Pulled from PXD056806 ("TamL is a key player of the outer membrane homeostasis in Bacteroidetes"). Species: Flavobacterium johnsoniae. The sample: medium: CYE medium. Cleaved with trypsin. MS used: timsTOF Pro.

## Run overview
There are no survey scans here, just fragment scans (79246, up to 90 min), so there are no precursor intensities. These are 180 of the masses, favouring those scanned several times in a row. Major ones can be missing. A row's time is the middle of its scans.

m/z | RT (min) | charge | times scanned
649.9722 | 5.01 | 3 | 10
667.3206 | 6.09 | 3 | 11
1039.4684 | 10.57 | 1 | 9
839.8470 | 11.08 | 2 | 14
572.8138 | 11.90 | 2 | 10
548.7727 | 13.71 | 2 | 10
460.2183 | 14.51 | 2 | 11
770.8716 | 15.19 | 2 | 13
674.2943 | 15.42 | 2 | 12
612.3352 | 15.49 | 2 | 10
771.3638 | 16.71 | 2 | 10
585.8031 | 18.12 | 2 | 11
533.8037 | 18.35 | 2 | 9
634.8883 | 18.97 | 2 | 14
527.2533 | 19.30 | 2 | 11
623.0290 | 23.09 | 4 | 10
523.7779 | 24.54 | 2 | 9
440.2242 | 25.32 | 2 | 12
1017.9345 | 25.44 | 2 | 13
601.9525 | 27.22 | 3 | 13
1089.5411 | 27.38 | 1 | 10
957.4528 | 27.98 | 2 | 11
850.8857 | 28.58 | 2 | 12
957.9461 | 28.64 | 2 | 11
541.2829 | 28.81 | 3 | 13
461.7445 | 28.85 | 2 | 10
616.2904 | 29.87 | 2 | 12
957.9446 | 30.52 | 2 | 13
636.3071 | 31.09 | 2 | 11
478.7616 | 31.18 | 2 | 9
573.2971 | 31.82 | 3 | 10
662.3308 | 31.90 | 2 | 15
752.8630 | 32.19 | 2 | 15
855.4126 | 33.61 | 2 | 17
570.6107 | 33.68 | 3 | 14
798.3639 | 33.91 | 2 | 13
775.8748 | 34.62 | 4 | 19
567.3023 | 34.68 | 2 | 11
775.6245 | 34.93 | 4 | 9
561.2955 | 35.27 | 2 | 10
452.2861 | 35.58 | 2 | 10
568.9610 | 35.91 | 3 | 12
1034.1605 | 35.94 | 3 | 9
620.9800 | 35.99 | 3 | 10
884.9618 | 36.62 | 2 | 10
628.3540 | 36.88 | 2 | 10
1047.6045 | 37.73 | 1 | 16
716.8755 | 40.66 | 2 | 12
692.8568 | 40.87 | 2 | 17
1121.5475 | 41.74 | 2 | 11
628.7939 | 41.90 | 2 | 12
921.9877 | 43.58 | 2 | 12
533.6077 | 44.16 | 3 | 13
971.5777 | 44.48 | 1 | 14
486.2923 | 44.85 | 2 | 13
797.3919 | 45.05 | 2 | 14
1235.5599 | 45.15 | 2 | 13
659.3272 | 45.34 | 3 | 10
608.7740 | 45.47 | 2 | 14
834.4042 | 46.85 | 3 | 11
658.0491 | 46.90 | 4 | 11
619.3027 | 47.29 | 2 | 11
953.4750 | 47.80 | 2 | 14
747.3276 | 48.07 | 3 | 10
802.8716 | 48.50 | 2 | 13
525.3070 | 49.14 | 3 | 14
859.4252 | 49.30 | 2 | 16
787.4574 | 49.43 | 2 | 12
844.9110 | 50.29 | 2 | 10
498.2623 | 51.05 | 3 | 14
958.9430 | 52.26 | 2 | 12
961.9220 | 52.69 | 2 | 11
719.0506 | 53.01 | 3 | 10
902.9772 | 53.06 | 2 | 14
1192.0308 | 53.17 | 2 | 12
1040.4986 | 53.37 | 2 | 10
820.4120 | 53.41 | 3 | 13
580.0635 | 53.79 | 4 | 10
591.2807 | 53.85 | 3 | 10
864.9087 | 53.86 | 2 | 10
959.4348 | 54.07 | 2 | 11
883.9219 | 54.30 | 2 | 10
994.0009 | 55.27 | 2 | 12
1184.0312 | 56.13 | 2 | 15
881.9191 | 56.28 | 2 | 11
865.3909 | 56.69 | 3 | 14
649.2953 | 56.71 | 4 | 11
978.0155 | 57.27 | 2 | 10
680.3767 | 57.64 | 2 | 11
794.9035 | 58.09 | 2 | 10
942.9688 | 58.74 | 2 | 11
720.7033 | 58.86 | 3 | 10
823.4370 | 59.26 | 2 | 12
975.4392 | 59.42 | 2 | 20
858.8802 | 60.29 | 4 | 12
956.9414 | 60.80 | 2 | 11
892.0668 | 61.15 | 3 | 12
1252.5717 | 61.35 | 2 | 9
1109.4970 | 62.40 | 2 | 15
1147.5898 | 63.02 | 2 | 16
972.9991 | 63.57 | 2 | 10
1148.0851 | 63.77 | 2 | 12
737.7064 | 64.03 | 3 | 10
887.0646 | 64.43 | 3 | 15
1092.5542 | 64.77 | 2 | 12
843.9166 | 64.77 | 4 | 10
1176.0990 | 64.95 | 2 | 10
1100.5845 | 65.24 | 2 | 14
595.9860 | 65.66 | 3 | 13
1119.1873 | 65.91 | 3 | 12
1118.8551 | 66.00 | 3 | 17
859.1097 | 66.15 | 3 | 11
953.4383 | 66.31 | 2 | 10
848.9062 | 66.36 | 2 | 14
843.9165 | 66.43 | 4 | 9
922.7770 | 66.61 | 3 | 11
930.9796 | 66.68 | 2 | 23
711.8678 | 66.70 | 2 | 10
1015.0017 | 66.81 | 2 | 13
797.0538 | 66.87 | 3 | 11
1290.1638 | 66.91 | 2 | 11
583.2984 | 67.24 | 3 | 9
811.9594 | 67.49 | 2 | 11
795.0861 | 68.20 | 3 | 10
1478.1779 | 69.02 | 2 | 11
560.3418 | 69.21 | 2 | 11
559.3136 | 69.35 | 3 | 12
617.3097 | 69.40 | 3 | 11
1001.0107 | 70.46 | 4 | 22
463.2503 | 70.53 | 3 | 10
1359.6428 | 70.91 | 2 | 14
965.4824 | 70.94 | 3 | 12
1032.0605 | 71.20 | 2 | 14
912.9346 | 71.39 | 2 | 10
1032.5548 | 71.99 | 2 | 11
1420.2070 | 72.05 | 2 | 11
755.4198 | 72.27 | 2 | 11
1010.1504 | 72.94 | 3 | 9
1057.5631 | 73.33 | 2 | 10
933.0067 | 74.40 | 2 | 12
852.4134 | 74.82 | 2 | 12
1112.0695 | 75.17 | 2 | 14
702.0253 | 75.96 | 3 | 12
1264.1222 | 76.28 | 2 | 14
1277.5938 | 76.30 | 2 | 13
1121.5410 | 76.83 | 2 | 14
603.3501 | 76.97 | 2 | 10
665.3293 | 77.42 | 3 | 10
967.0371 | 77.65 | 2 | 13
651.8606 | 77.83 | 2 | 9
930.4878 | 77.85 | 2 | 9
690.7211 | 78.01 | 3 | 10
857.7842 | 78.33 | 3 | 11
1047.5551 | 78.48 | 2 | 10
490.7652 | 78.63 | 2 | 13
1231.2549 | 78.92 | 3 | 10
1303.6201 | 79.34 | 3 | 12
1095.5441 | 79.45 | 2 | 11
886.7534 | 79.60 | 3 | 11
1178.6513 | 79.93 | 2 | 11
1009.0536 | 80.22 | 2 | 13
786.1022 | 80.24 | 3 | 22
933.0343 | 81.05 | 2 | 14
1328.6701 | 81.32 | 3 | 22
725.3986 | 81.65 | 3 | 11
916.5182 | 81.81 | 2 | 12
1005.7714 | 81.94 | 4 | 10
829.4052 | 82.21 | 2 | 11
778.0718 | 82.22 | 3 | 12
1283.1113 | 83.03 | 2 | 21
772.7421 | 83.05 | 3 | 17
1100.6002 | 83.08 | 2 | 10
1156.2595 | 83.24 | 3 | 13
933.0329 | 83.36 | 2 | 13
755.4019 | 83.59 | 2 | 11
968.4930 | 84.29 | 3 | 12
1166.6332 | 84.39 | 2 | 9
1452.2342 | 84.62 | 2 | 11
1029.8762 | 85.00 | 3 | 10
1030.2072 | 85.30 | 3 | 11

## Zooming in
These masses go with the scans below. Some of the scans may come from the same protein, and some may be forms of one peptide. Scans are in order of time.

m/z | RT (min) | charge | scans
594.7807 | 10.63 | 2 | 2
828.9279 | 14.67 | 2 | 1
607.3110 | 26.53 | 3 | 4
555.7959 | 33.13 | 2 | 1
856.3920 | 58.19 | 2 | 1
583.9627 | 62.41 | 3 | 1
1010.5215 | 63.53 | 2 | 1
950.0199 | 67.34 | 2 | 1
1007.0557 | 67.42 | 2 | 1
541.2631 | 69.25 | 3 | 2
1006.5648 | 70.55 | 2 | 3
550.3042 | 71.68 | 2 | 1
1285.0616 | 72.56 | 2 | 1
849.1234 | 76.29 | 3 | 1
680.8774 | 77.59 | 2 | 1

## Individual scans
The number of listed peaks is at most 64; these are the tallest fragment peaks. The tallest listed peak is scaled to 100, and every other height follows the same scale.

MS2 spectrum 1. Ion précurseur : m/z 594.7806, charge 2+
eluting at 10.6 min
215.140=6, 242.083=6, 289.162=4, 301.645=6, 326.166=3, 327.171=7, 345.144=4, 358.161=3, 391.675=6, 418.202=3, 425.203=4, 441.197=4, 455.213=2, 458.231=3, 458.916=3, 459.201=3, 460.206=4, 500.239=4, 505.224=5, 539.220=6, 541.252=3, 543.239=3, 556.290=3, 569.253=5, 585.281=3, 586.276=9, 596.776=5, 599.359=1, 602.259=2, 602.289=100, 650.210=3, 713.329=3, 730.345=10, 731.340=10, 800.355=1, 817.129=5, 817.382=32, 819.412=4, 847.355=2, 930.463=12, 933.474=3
Suggested sequence: EEISQPSENR
Reliability: confident, 99%
Source protein: Hypothetical lipoprotein (Fjoh_1066, A5FL25)
Fragment annotation: {"289.162": "y(2)", "418.202": "y(3)", "602.289": "y(5)", "301.645": "y(5)++", "730.345": "y(6)", "817.382": "y(7)", "930.463": "y(8)", "459.201": "b(4)", "713.329": "y(6)-NH3", "800.355": "y(7)-NH3", "441.197": "b(4)-H2O", "569.253": "b(5)-H2O", "586.276": "parent-NH3++"}

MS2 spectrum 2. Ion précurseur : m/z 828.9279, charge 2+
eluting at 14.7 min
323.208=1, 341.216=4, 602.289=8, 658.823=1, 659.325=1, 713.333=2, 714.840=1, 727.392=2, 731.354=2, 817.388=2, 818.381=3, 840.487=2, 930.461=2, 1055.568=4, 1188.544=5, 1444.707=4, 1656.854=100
Relative to scan 1, this peptide measures about 468.29 Da heavier. Recurring here: that scan's y(5), y(7) and y(8).
Suggested sequence: LVQKEEISQPSENR
Reliability: probable, 90%
Source protein: Hypothetical lipoprotein (Fjoh_1066, A5FL25)
Fragment annotation: {"602.289": "y(5)", "817.388": "y(7)", "930.461": "y(8)", "1188.544": "y(10)", "658.823": "y(11)++", "1444.707": "y(12)", "341.216": "b(3)", "727.392": "b(6)", "840.487": "b(7)", "1055.568": "b(9)", "323.208": "b(3)-H2O", "1656.854": "parent", "659.325": "y(11)++ isotope"}

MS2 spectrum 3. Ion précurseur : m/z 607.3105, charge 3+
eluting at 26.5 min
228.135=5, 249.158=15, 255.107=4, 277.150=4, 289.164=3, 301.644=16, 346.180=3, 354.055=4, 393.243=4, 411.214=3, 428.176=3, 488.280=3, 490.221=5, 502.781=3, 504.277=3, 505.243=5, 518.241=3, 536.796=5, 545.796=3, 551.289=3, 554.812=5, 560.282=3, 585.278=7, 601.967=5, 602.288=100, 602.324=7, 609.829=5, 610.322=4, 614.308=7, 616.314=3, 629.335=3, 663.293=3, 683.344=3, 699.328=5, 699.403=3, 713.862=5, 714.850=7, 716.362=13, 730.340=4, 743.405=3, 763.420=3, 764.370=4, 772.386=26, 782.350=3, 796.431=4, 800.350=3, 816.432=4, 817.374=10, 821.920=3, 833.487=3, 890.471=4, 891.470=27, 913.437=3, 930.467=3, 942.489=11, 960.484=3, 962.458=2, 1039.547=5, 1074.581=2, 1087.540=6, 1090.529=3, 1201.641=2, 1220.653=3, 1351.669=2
Relative to scan 2, the neutral mass is about 163.07 Da heavier. Shared peaks include scan 2's y(5), y(7) and y(8). Moved by the same mass: scan 2's b(3) to 504.277 (b(4) here), b(6) to 890.471 (b(7) here).
Suggested sequence: YLVQKEEISQPSENR
Reliability: confident, 99%
Source protein: Hypothetical lipoprotein (Fjoh_1066, A5FL25)
Fragment annotation: {"289.164": "y(2)", "505.243": "y(4)", "602.288": "y(5)", "301.644": "y(5)++", "730.340": "y(6)", "817.374": "y(7)", "930.467": "y(8)", "772.386": "y(13)++", "277.150": "b(2)", "504.277": "b(4)", "890.471": "b(7)", "545.796": "b(9)++", "609.829": "b(10)++", "800.350": "y(7)-NH3", "913.437": "y(8)-NH3", "713.862": "y(12)-H2O++", "743.405": "b(6)-H2O", "536.796": "b(9)-H2O++", "249.158": "a(2)", "228.135": "internal VQ", "428.176": "internal PSEN"}

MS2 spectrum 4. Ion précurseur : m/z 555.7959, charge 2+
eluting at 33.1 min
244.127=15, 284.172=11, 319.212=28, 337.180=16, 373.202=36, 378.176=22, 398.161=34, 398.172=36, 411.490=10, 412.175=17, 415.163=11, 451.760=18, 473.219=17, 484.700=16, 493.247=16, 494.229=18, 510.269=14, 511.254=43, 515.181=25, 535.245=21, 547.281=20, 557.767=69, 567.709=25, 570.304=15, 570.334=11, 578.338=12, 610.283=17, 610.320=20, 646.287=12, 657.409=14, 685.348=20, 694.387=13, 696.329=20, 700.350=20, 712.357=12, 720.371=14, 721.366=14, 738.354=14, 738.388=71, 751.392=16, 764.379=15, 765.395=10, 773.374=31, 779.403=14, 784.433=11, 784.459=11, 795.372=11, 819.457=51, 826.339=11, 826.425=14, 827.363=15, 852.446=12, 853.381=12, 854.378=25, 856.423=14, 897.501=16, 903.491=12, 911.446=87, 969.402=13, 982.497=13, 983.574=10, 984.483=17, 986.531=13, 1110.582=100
Suggested sequence: KAFYLDPEK
Reliability: confident, 99%
Source protein: Hypothetical lipoprotein (Fjoh_1066, A5FL25)
Fragment annotation: {"373.202": "y(3)", "764.379": "y(6)", "911.446": "y(7)", "982.497": "y(8)", "510.269": "b(4)", "738.388": "b(6)", "493.247": "b(4)-NH3", "720.371": "b(6)-H2O", "721.366": "b(6)-NH3", "319.212": "a(3)", "547.281": "parent-NH3++", "1110.582": "parent"}

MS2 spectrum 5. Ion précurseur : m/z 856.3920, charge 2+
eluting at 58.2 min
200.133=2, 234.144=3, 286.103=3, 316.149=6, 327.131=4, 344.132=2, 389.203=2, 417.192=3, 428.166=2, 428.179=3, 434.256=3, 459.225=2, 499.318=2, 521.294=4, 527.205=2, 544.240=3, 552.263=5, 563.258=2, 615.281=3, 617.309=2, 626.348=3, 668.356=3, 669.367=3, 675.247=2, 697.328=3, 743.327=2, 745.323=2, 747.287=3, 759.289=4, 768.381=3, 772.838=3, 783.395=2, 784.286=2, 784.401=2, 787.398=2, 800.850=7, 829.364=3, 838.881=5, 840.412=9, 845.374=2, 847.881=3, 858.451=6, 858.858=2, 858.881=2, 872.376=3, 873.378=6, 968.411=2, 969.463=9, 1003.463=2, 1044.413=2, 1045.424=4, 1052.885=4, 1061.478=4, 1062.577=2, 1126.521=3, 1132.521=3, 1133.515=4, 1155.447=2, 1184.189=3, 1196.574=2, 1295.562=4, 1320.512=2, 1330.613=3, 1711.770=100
Suggested sequence: IN[+0.9840]STYYEGDFSSLSK
Reliability: confident, 98%
Source protein: Hypothetical lipoprotein (Fjoh_1066, A5FL25)
Fragment annotation: {"234.144": "y(2)", "434.256": "y(4)", "521.294": "y(5)", "668.356": "y(6)", "783.395": "y(7)", "840.412": "y(8)", "969.463": "y(9)", "1132.521": "y(10)", "1295.562": "y(11)", "316.149": "b(3)", "417.192": "b(4)", "743.327": "b(6)", "872.376": "b(7)", "1044.413": "b(9)", "389.203": "a(4)", "847.881": "parent-NH3++", "1711.770": "parent", "1133.515": "y(10) isotope"}

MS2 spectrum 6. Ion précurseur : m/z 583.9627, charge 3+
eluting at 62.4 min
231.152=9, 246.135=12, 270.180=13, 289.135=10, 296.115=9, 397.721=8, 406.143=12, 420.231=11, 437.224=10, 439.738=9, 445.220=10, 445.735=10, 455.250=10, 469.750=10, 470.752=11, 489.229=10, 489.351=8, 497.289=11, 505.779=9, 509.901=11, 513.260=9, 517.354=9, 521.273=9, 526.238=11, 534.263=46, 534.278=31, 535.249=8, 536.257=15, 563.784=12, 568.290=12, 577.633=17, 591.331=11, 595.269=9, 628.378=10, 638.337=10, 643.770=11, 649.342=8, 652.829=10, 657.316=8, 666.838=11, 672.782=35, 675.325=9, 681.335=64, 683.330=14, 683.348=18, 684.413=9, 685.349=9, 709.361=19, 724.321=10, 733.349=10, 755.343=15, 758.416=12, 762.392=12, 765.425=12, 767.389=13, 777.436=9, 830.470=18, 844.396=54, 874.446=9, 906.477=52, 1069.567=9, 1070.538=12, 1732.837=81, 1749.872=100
Suggested sequence: KIKFEEMYFNLC[+57.0215]K
Reliability: probable, 90%
Source protein: T9SS C-terminal target domain-containing protein (SAMN05444388_108162, A0A1M6PPE8)
Fragment annotation: {"420.231": "y(3)", "534.278": "y(4)", "681.335": "y(5)", "844.396": "y(6)", "517.354": "b(4)", "906.477": "b(7)", "289.135": "y(2)-H2O", "628.378": "b(5)-H2O", "758.416": "b(6)-NH3", "445.220": "b(7)-NH3++", "657.316": "b(10)-NH3++", "1749.872": "parent"}

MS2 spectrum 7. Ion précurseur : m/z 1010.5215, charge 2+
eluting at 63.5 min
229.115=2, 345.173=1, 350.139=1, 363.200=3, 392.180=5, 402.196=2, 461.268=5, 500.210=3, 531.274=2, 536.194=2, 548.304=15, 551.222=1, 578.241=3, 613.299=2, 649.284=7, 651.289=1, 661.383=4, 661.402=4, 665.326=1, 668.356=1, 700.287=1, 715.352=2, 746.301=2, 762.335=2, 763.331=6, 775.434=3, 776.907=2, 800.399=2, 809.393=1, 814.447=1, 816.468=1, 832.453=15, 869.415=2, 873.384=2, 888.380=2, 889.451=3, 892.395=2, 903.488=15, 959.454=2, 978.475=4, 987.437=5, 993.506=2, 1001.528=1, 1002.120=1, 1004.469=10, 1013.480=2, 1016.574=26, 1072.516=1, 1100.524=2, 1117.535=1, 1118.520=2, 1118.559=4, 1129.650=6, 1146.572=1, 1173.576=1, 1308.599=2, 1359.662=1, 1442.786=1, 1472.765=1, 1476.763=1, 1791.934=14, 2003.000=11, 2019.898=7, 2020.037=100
Suggested sequence: VEYGEANQILAGNISVNTK
Reliability: confident, 99%
Source protein: T9SS C-terminal target domain-containing protein (SAMN05444388_108162, A0A1M6PPE8)
Fragment annotation: {"461.268": "y(4)", "548.304": "y(5)", "661.383": "y(6)", "775.434": "y(7)", "832.453": "y(8)", "903.488": "y(9)", "1016.574": "y(10)", "1129.650": "y(11)", "1442.786": "y(14)", "1791.934": "y(17)", "229.115": "b(2)", "392.180": "b(3)", "578.241": "b(5)", "649.284": "b(6)", "763.331": "b(7)", "1004.469": "b(9)", "1117.535": "b(10)", "1359.662": "b(13)", "1472.765": "b(14)", "345.173": "y(3)-NH3", "531.274": "y(5)-NH3", "814.447": "y(8)-H2O", "746.301": "b(7)-NH3", "873.384": "b(8)-H2O", "987.437": "b(9)-NH3", "1100.524": "b(10)-NH3", "1001.528": "parent-H2O++", "2020.037": "parent", "402.196": "internal SVNT"}

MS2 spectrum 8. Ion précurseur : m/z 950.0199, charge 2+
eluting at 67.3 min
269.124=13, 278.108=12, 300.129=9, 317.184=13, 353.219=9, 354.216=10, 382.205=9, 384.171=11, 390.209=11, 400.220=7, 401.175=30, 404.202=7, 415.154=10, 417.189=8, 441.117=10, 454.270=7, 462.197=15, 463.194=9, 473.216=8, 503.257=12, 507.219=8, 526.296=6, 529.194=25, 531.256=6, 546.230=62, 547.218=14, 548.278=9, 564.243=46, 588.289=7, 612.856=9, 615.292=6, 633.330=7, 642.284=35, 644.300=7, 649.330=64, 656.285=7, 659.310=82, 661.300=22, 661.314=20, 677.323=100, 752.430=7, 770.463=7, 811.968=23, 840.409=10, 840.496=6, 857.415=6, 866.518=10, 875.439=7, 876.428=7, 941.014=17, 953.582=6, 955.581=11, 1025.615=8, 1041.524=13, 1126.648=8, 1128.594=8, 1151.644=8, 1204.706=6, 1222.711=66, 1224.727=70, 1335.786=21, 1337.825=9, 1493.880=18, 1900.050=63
Suggested sequence: YNQGTIPTAIAINAVQPK
Reliability: probable, 90%
Source protein: Hypothetical lipoprotein (Fjoh_1066, A5FL25)
Fragment annotation: {"840.496": "y(8)", "953.582": "y(9)", "1222.711": "y(12)", "1335.786": "y(13)", "1493.880": "y(15)", "278.108": "b(2)", "463.194": "b(4)", "564.243": "b(5)", "677.323": "b(6)", "875.439": "b(8)", "354.216": "y(3)-H2O", "454.270": "y(4)-NH3", "752.430": "y(7)-NH3", "1204.706": "y(12)-H2O", "546.230": "b(5)-H2O", "547.218": "b(5)-NH3", "659.310": "b(6)-H2O", "857.415": "b(8)-H2O", "1041.524": "b(10)-H2O", "649.330": "a(6)", "941.014": "parent-H2O++", "300.129": "internal NQG", "400.220": "internal QGTI"}

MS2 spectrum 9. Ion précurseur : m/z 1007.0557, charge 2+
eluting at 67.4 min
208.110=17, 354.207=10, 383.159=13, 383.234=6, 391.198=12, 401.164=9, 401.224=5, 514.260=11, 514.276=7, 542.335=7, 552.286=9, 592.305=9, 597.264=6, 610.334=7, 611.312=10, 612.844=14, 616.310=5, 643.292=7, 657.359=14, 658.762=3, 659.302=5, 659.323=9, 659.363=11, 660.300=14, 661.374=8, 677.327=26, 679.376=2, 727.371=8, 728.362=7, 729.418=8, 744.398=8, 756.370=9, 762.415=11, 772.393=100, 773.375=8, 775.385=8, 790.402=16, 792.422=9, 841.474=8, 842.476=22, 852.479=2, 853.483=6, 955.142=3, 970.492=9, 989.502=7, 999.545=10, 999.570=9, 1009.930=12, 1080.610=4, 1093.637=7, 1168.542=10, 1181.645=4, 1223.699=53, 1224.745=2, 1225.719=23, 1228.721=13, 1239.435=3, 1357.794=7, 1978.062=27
Suggested sequence: IYNQGTIPTAIAIN[+0.9840]AVQPK
Reliability: likely, 70%
Other candidates: another sequence or form - unlikely, 30%
Source protein: Hypothetical lipoprotein (Fjoh_1066, A5FL25), if the peptide is right
Fragment annotation: {"542.335": "y(5)", "657.359": "y(6)", "841.474": "y(8)", "1223.699": "y(12)", "391.198": "b(3)", "677.327": "b(6)", "790.402": "b(7)", "659.323": "b(6)-H2O", "660.300": "b(6)-NH3", "772.393": "b(7)-H2O", "773.375": "b(7)-NH3", "970.492": "b(9)-H2O", "762.415": "a(7)"}

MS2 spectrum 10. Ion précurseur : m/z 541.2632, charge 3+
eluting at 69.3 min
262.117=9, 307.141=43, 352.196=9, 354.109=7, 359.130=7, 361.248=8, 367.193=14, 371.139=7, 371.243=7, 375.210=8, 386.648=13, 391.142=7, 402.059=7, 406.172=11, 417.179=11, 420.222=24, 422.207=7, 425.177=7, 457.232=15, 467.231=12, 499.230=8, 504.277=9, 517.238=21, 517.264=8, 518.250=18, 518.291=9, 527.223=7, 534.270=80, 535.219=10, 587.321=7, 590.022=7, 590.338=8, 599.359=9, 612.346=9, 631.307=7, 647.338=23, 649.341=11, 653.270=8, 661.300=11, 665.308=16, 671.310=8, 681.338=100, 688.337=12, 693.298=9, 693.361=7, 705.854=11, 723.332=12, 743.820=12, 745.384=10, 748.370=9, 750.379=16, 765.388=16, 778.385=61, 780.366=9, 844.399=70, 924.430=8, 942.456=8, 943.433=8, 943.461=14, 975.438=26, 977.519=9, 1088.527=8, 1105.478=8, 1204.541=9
Against scan 6, the neutral mass is about 128.10 Da lighter. The peaks in common include scan 6's y(3), y(4), y(5) and y(6). Shifted by that mass: scan 6's b(7) to 778.385 (b(6) here).
Suggested sequence: IKFEEMYFNLC[+57.0215]K
Reliability: confident, 99%
Source protein: T9SS C-terminal target domain-containing protein (SAMN05444388_108162, A0A1M6PPE8)
Fragment annotation: {"307.141": "y(2)", "420.222": "y(3)", "534.270": "y(4)", "681.338": "y(5)", "844.399": "y(6)", "975.438": "y(7)", "518.291": "b(4)", "647.338": "b(5)", "778.385": "b(6)", "1088.527": "b(8)", "517.238": "y(4)-NH3", "371.243": "b(3)-H2O", "924.430": "b(7)-NH3", "750.379": "a(6)", "262.117": "internal FN"}

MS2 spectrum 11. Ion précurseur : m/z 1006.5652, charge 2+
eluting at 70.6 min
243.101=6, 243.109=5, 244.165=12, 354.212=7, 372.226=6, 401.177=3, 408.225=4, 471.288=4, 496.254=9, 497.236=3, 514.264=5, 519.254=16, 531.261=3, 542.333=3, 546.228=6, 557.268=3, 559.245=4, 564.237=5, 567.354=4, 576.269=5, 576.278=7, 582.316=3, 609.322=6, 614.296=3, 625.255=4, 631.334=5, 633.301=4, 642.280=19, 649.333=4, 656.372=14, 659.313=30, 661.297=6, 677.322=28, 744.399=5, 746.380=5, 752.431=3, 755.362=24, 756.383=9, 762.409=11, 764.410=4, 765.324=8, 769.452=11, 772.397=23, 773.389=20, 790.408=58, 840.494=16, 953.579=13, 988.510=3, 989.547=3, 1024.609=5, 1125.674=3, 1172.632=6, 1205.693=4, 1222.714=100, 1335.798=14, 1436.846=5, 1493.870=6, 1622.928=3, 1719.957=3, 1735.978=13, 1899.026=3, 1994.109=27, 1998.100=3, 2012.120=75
Against scan 8, the neutral mass is about 113.09 Da heavier. Shared peaks include scan 8's y(8), y(9), y(12), y(13) and y(15). Moved by the same mass: that scan's b(4) to 576.278 (b(5) here), b(5) to 677.322 (b(6) here), b(6) to 790.408 (b(7) here), b(8) to 988.510 (b(9) here).
Suggested sequence: IYNQGTIPTAIAINAVQPK
Reliability: confident, 99%
Source protein: Hypothetical lipoprotein (Fjoh_1066, A5FL25)
Fragment annotation: {"244.165": "y(2)", "372.226": "y(3)", "471.288": "y(4)", "542.333": "y(5)", "656.372": "y(6)", "769.452": "y(7)", "840.494": "y(8)", "953.579": "y(9)", "1024.609": "y(10)", "1125.674": "y(11)", "1222.714": "y(12)", "1335.798": "y(13)", "1436.846": "y(14)", "1493.870": "y(15)", "1735.978": "y(17)", "1899.026": "y(18)", "519.254": "b(4)", "576.278": "b(5)", "677.322": "b(6)", "790.408": "b(7)", "988.510": "b(9)", "1172.632": "b(11)", "354.212": "y(3)-H2O", "752.431": "y(7)-NH3", "1205.693": "y(12)-NH3", "559.245": "b(5)-NH3", "659.313": "b(6)-H2O", "772.397": "b(7)-H2O", "773.389": "b(7)-NH3", "649.333": "a(6)", "762.409": "a(7)", "2012.120": "parent", "243.109": "internal NQ", "401.177": "internal NQGT"}

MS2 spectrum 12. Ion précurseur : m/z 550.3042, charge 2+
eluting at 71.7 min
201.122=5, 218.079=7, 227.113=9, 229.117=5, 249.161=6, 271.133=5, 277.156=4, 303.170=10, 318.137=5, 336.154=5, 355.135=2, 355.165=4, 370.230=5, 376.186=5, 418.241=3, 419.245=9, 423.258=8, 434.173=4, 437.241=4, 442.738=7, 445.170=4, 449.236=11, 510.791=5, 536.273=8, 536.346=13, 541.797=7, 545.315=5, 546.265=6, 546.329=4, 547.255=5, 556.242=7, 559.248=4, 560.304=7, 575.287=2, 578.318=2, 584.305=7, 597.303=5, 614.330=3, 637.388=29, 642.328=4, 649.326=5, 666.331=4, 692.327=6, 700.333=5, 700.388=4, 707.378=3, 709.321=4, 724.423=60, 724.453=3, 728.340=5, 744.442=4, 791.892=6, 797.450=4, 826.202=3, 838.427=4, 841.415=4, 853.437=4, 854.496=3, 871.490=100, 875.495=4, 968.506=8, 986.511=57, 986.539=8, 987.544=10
Suggested sequence: LDFSTLYIK
Reliability: confident, 99%
Source protein: Hypothetical lipoprotein (Fjoh_1066, A5FL25)
Fragment annotation: {"423.258": "y(3)", "536.346": "y(4)", "637.388": "y(5)", "724.423": "y(6)", "871.490": "y(7)", "986.511": "y(8)", "229.117": "b(2)", "376.186": "b(3)", "968.506": "y(8)-H2O", "201.122": "a(2)", "541.797": "parent-NH3++", "249.161": "internal LY-CO", "277.156": "internal LY", "336.154": "internal FST", "449.236": "internal FSTL"}

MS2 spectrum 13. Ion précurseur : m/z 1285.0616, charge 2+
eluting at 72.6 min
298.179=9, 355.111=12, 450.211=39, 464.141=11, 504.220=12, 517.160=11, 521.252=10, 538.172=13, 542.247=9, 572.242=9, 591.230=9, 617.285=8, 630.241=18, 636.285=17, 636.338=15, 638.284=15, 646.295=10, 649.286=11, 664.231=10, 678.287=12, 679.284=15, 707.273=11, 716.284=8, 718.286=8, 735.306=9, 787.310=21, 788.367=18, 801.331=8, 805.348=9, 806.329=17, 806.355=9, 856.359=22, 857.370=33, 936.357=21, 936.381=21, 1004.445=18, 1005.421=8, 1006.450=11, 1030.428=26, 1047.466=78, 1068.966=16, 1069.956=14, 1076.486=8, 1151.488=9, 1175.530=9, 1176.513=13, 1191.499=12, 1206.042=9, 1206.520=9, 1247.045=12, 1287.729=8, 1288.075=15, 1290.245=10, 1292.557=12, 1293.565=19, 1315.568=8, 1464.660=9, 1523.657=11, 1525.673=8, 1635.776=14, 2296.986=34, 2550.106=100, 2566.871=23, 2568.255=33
Suggested sequence: no confident match
Part of the spectrum fits: GTIC[+57.0215]NMGAEIGATTSTFGYDASMGR [z=2] - y(4) 450.211, y(5) 521.252, y(8) 856.359, b(10) 1047.466, y(12) 1292.557

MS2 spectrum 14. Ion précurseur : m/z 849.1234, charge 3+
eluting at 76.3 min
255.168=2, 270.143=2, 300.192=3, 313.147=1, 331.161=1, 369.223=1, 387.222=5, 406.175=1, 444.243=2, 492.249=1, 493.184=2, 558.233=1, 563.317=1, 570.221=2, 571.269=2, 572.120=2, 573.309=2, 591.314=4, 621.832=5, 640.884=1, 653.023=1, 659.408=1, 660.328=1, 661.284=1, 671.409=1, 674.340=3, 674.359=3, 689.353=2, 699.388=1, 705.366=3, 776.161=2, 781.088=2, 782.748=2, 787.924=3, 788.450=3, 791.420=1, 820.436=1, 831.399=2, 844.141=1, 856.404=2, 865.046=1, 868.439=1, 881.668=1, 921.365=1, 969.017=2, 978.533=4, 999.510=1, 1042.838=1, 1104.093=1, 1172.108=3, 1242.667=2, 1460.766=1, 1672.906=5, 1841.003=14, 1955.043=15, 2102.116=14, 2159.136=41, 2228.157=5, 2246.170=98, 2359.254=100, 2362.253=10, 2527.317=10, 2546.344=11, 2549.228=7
Suggested sequence: SVISGFNPAVLLDSKTEINDANLK
Reliability: probable, 90%
Source protein: T9SS C-terminal target domain-containing protein (SAMN05444388_108162, A0A1M6PPE8)
Fragment annotation: {"674.340": "y(6)", "573.309": "y(10)++", "1460.766": "y(13)", "1672.906": "y(15)", "1841.003": "y(17)", "1955.043": "y(18)", "2102.116": "y(19)", "2159.136": "y(20)", "2246.170": "y(21)", "2359.254": "y(22)", "300.192": "b(3)", "387.222": "b(4)", "444.243": "b(5)", "591.314": "b(6)", "705.366": "b(7)", "999.510": "y(9)-H2O", "969.017": "y(18)-H2O++", "2228.157": "y(21)-H2O", "563.317": "a(6)", "331.161": "internal DSK", "406.175": "internal SGFN"}

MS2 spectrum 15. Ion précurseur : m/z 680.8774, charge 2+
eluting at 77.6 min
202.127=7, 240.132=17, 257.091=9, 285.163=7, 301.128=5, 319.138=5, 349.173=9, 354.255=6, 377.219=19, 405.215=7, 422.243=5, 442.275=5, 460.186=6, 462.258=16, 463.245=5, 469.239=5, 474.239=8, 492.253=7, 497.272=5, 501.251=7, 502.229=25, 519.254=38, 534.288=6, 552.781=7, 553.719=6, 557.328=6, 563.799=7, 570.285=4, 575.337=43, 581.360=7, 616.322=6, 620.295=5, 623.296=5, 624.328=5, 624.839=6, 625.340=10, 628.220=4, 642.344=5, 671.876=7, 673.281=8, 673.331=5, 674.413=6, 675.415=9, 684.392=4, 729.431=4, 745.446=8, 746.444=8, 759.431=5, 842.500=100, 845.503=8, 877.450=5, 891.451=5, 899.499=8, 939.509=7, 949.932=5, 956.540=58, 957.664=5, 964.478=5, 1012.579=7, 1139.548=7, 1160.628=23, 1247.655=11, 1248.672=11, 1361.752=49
Suggested sequence: ISGFNPAVLLDSK
Reliability: confident, 99%
Source protein: T9SS C-terminal target domain-containing protein (SAMN05444388_108162, A0A1M6PPE8)
Fragment annotation: {"349.173": "y(3)", "462.258": "y(4)", "575.337": "y(5)", "674.413": "y(6)", "745.446": "y(7)", "842.500": "y(8)", "956.540": "y(9)", "1160.628": "y(11)", "1247.655": "y(12)", "624.328": "y(12)++", "405.215": "b(4)", "519.254": "b(5)", "899.499": "b(9)", "1012.579": "b(10)", "557.328": "y(5)-H2O", "939.509": "y(9)-NH3", "240.132": "b(3)-H2O", "501.251": "b(5)-H2O", "502.229": "b(5)-NH3", "377.219": "a(4)", "671.876": "parent-H2O++", "319.138": "internal GFN"}

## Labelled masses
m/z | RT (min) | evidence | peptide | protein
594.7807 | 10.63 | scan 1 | EEISQPSENR | Hypothetical lipoprotein (A5FL25)
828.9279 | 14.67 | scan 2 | LVQKEEISQPSENR | Hypothetical lipoprotein (A5FL25)
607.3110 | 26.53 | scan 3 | YLVQKEEISQPSENR | Hypothetical lipoprotein (A5FL25)
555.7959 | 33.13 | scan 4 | KAFYLDPEK | Hypothetical lipoprotein (A5FL25)
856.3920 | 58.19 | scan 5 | IN[+0.9840]STYYEGDFSSLSK | Hypothetical lipoprotein (A5FL25)
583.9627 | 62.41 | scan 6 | KIKFEEMYFNLC[+57.0215]K | T9SS C-terminal target domain-containing protein (A0A1M6PPE8)
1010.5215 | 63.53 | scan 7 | VEYGEANQILAGNISVNTK | T9SS C-terminal target domain-containing protein (A0A1M6PPE8)
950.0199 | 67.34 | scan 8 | YNQGTIPTAIAINAVQPK | Hypothetical lipoprotein (A5FL25)
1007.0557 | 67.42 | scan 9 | IYNQGTIPTAIAIN[+0.9840]AVQPK (uncertain) | Hypothetical lipoprotein (A5FL25), if the peptide is right
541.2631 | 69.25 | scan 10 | IKFEEMYFNLC[+57.0215]K | T9SS C-terminal target domain-containing protein (A0A1M6PPE8)
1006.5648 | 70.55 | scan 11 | IYNQGTIPTAIAINAVQPK | Hypothetical lipoprotein (A5FL25)
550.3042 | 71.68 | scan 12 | LDFSTLYIK | Hypothetical lipoprotein (A5FL25)
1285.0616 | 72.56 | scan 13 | unknown | -
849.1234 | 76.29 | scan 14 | SVISGFNPAVLLDSKTEINDANLK | T9SS C-terminal target domain-containing protein (A0A1M6PPE8)
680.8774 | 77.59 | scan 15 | ISGFNPAVLLDSK | T9SS C-terminal target domain-containing protein (A0A1M6PPE8)

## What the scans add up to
- Scans 1, 2, 3, 4, 5, 8, 11 and 12: 8 peptides of Hypothetical lipoprotein (Fjoh_1066, A5FL25). These scans cover residues 49-57, 110-124, 173-196 and 207-225 of its 259 residues. Scan 9 may belong here too.
- Scans 6, 7, 10, 14 and 15: 5 peptides of T9SS C-terminal target domain-containing protein (SAMN05444388_108162, A0A1M6PPE8). These scans cover residues 43-61 and 333-369 of its 430 residues.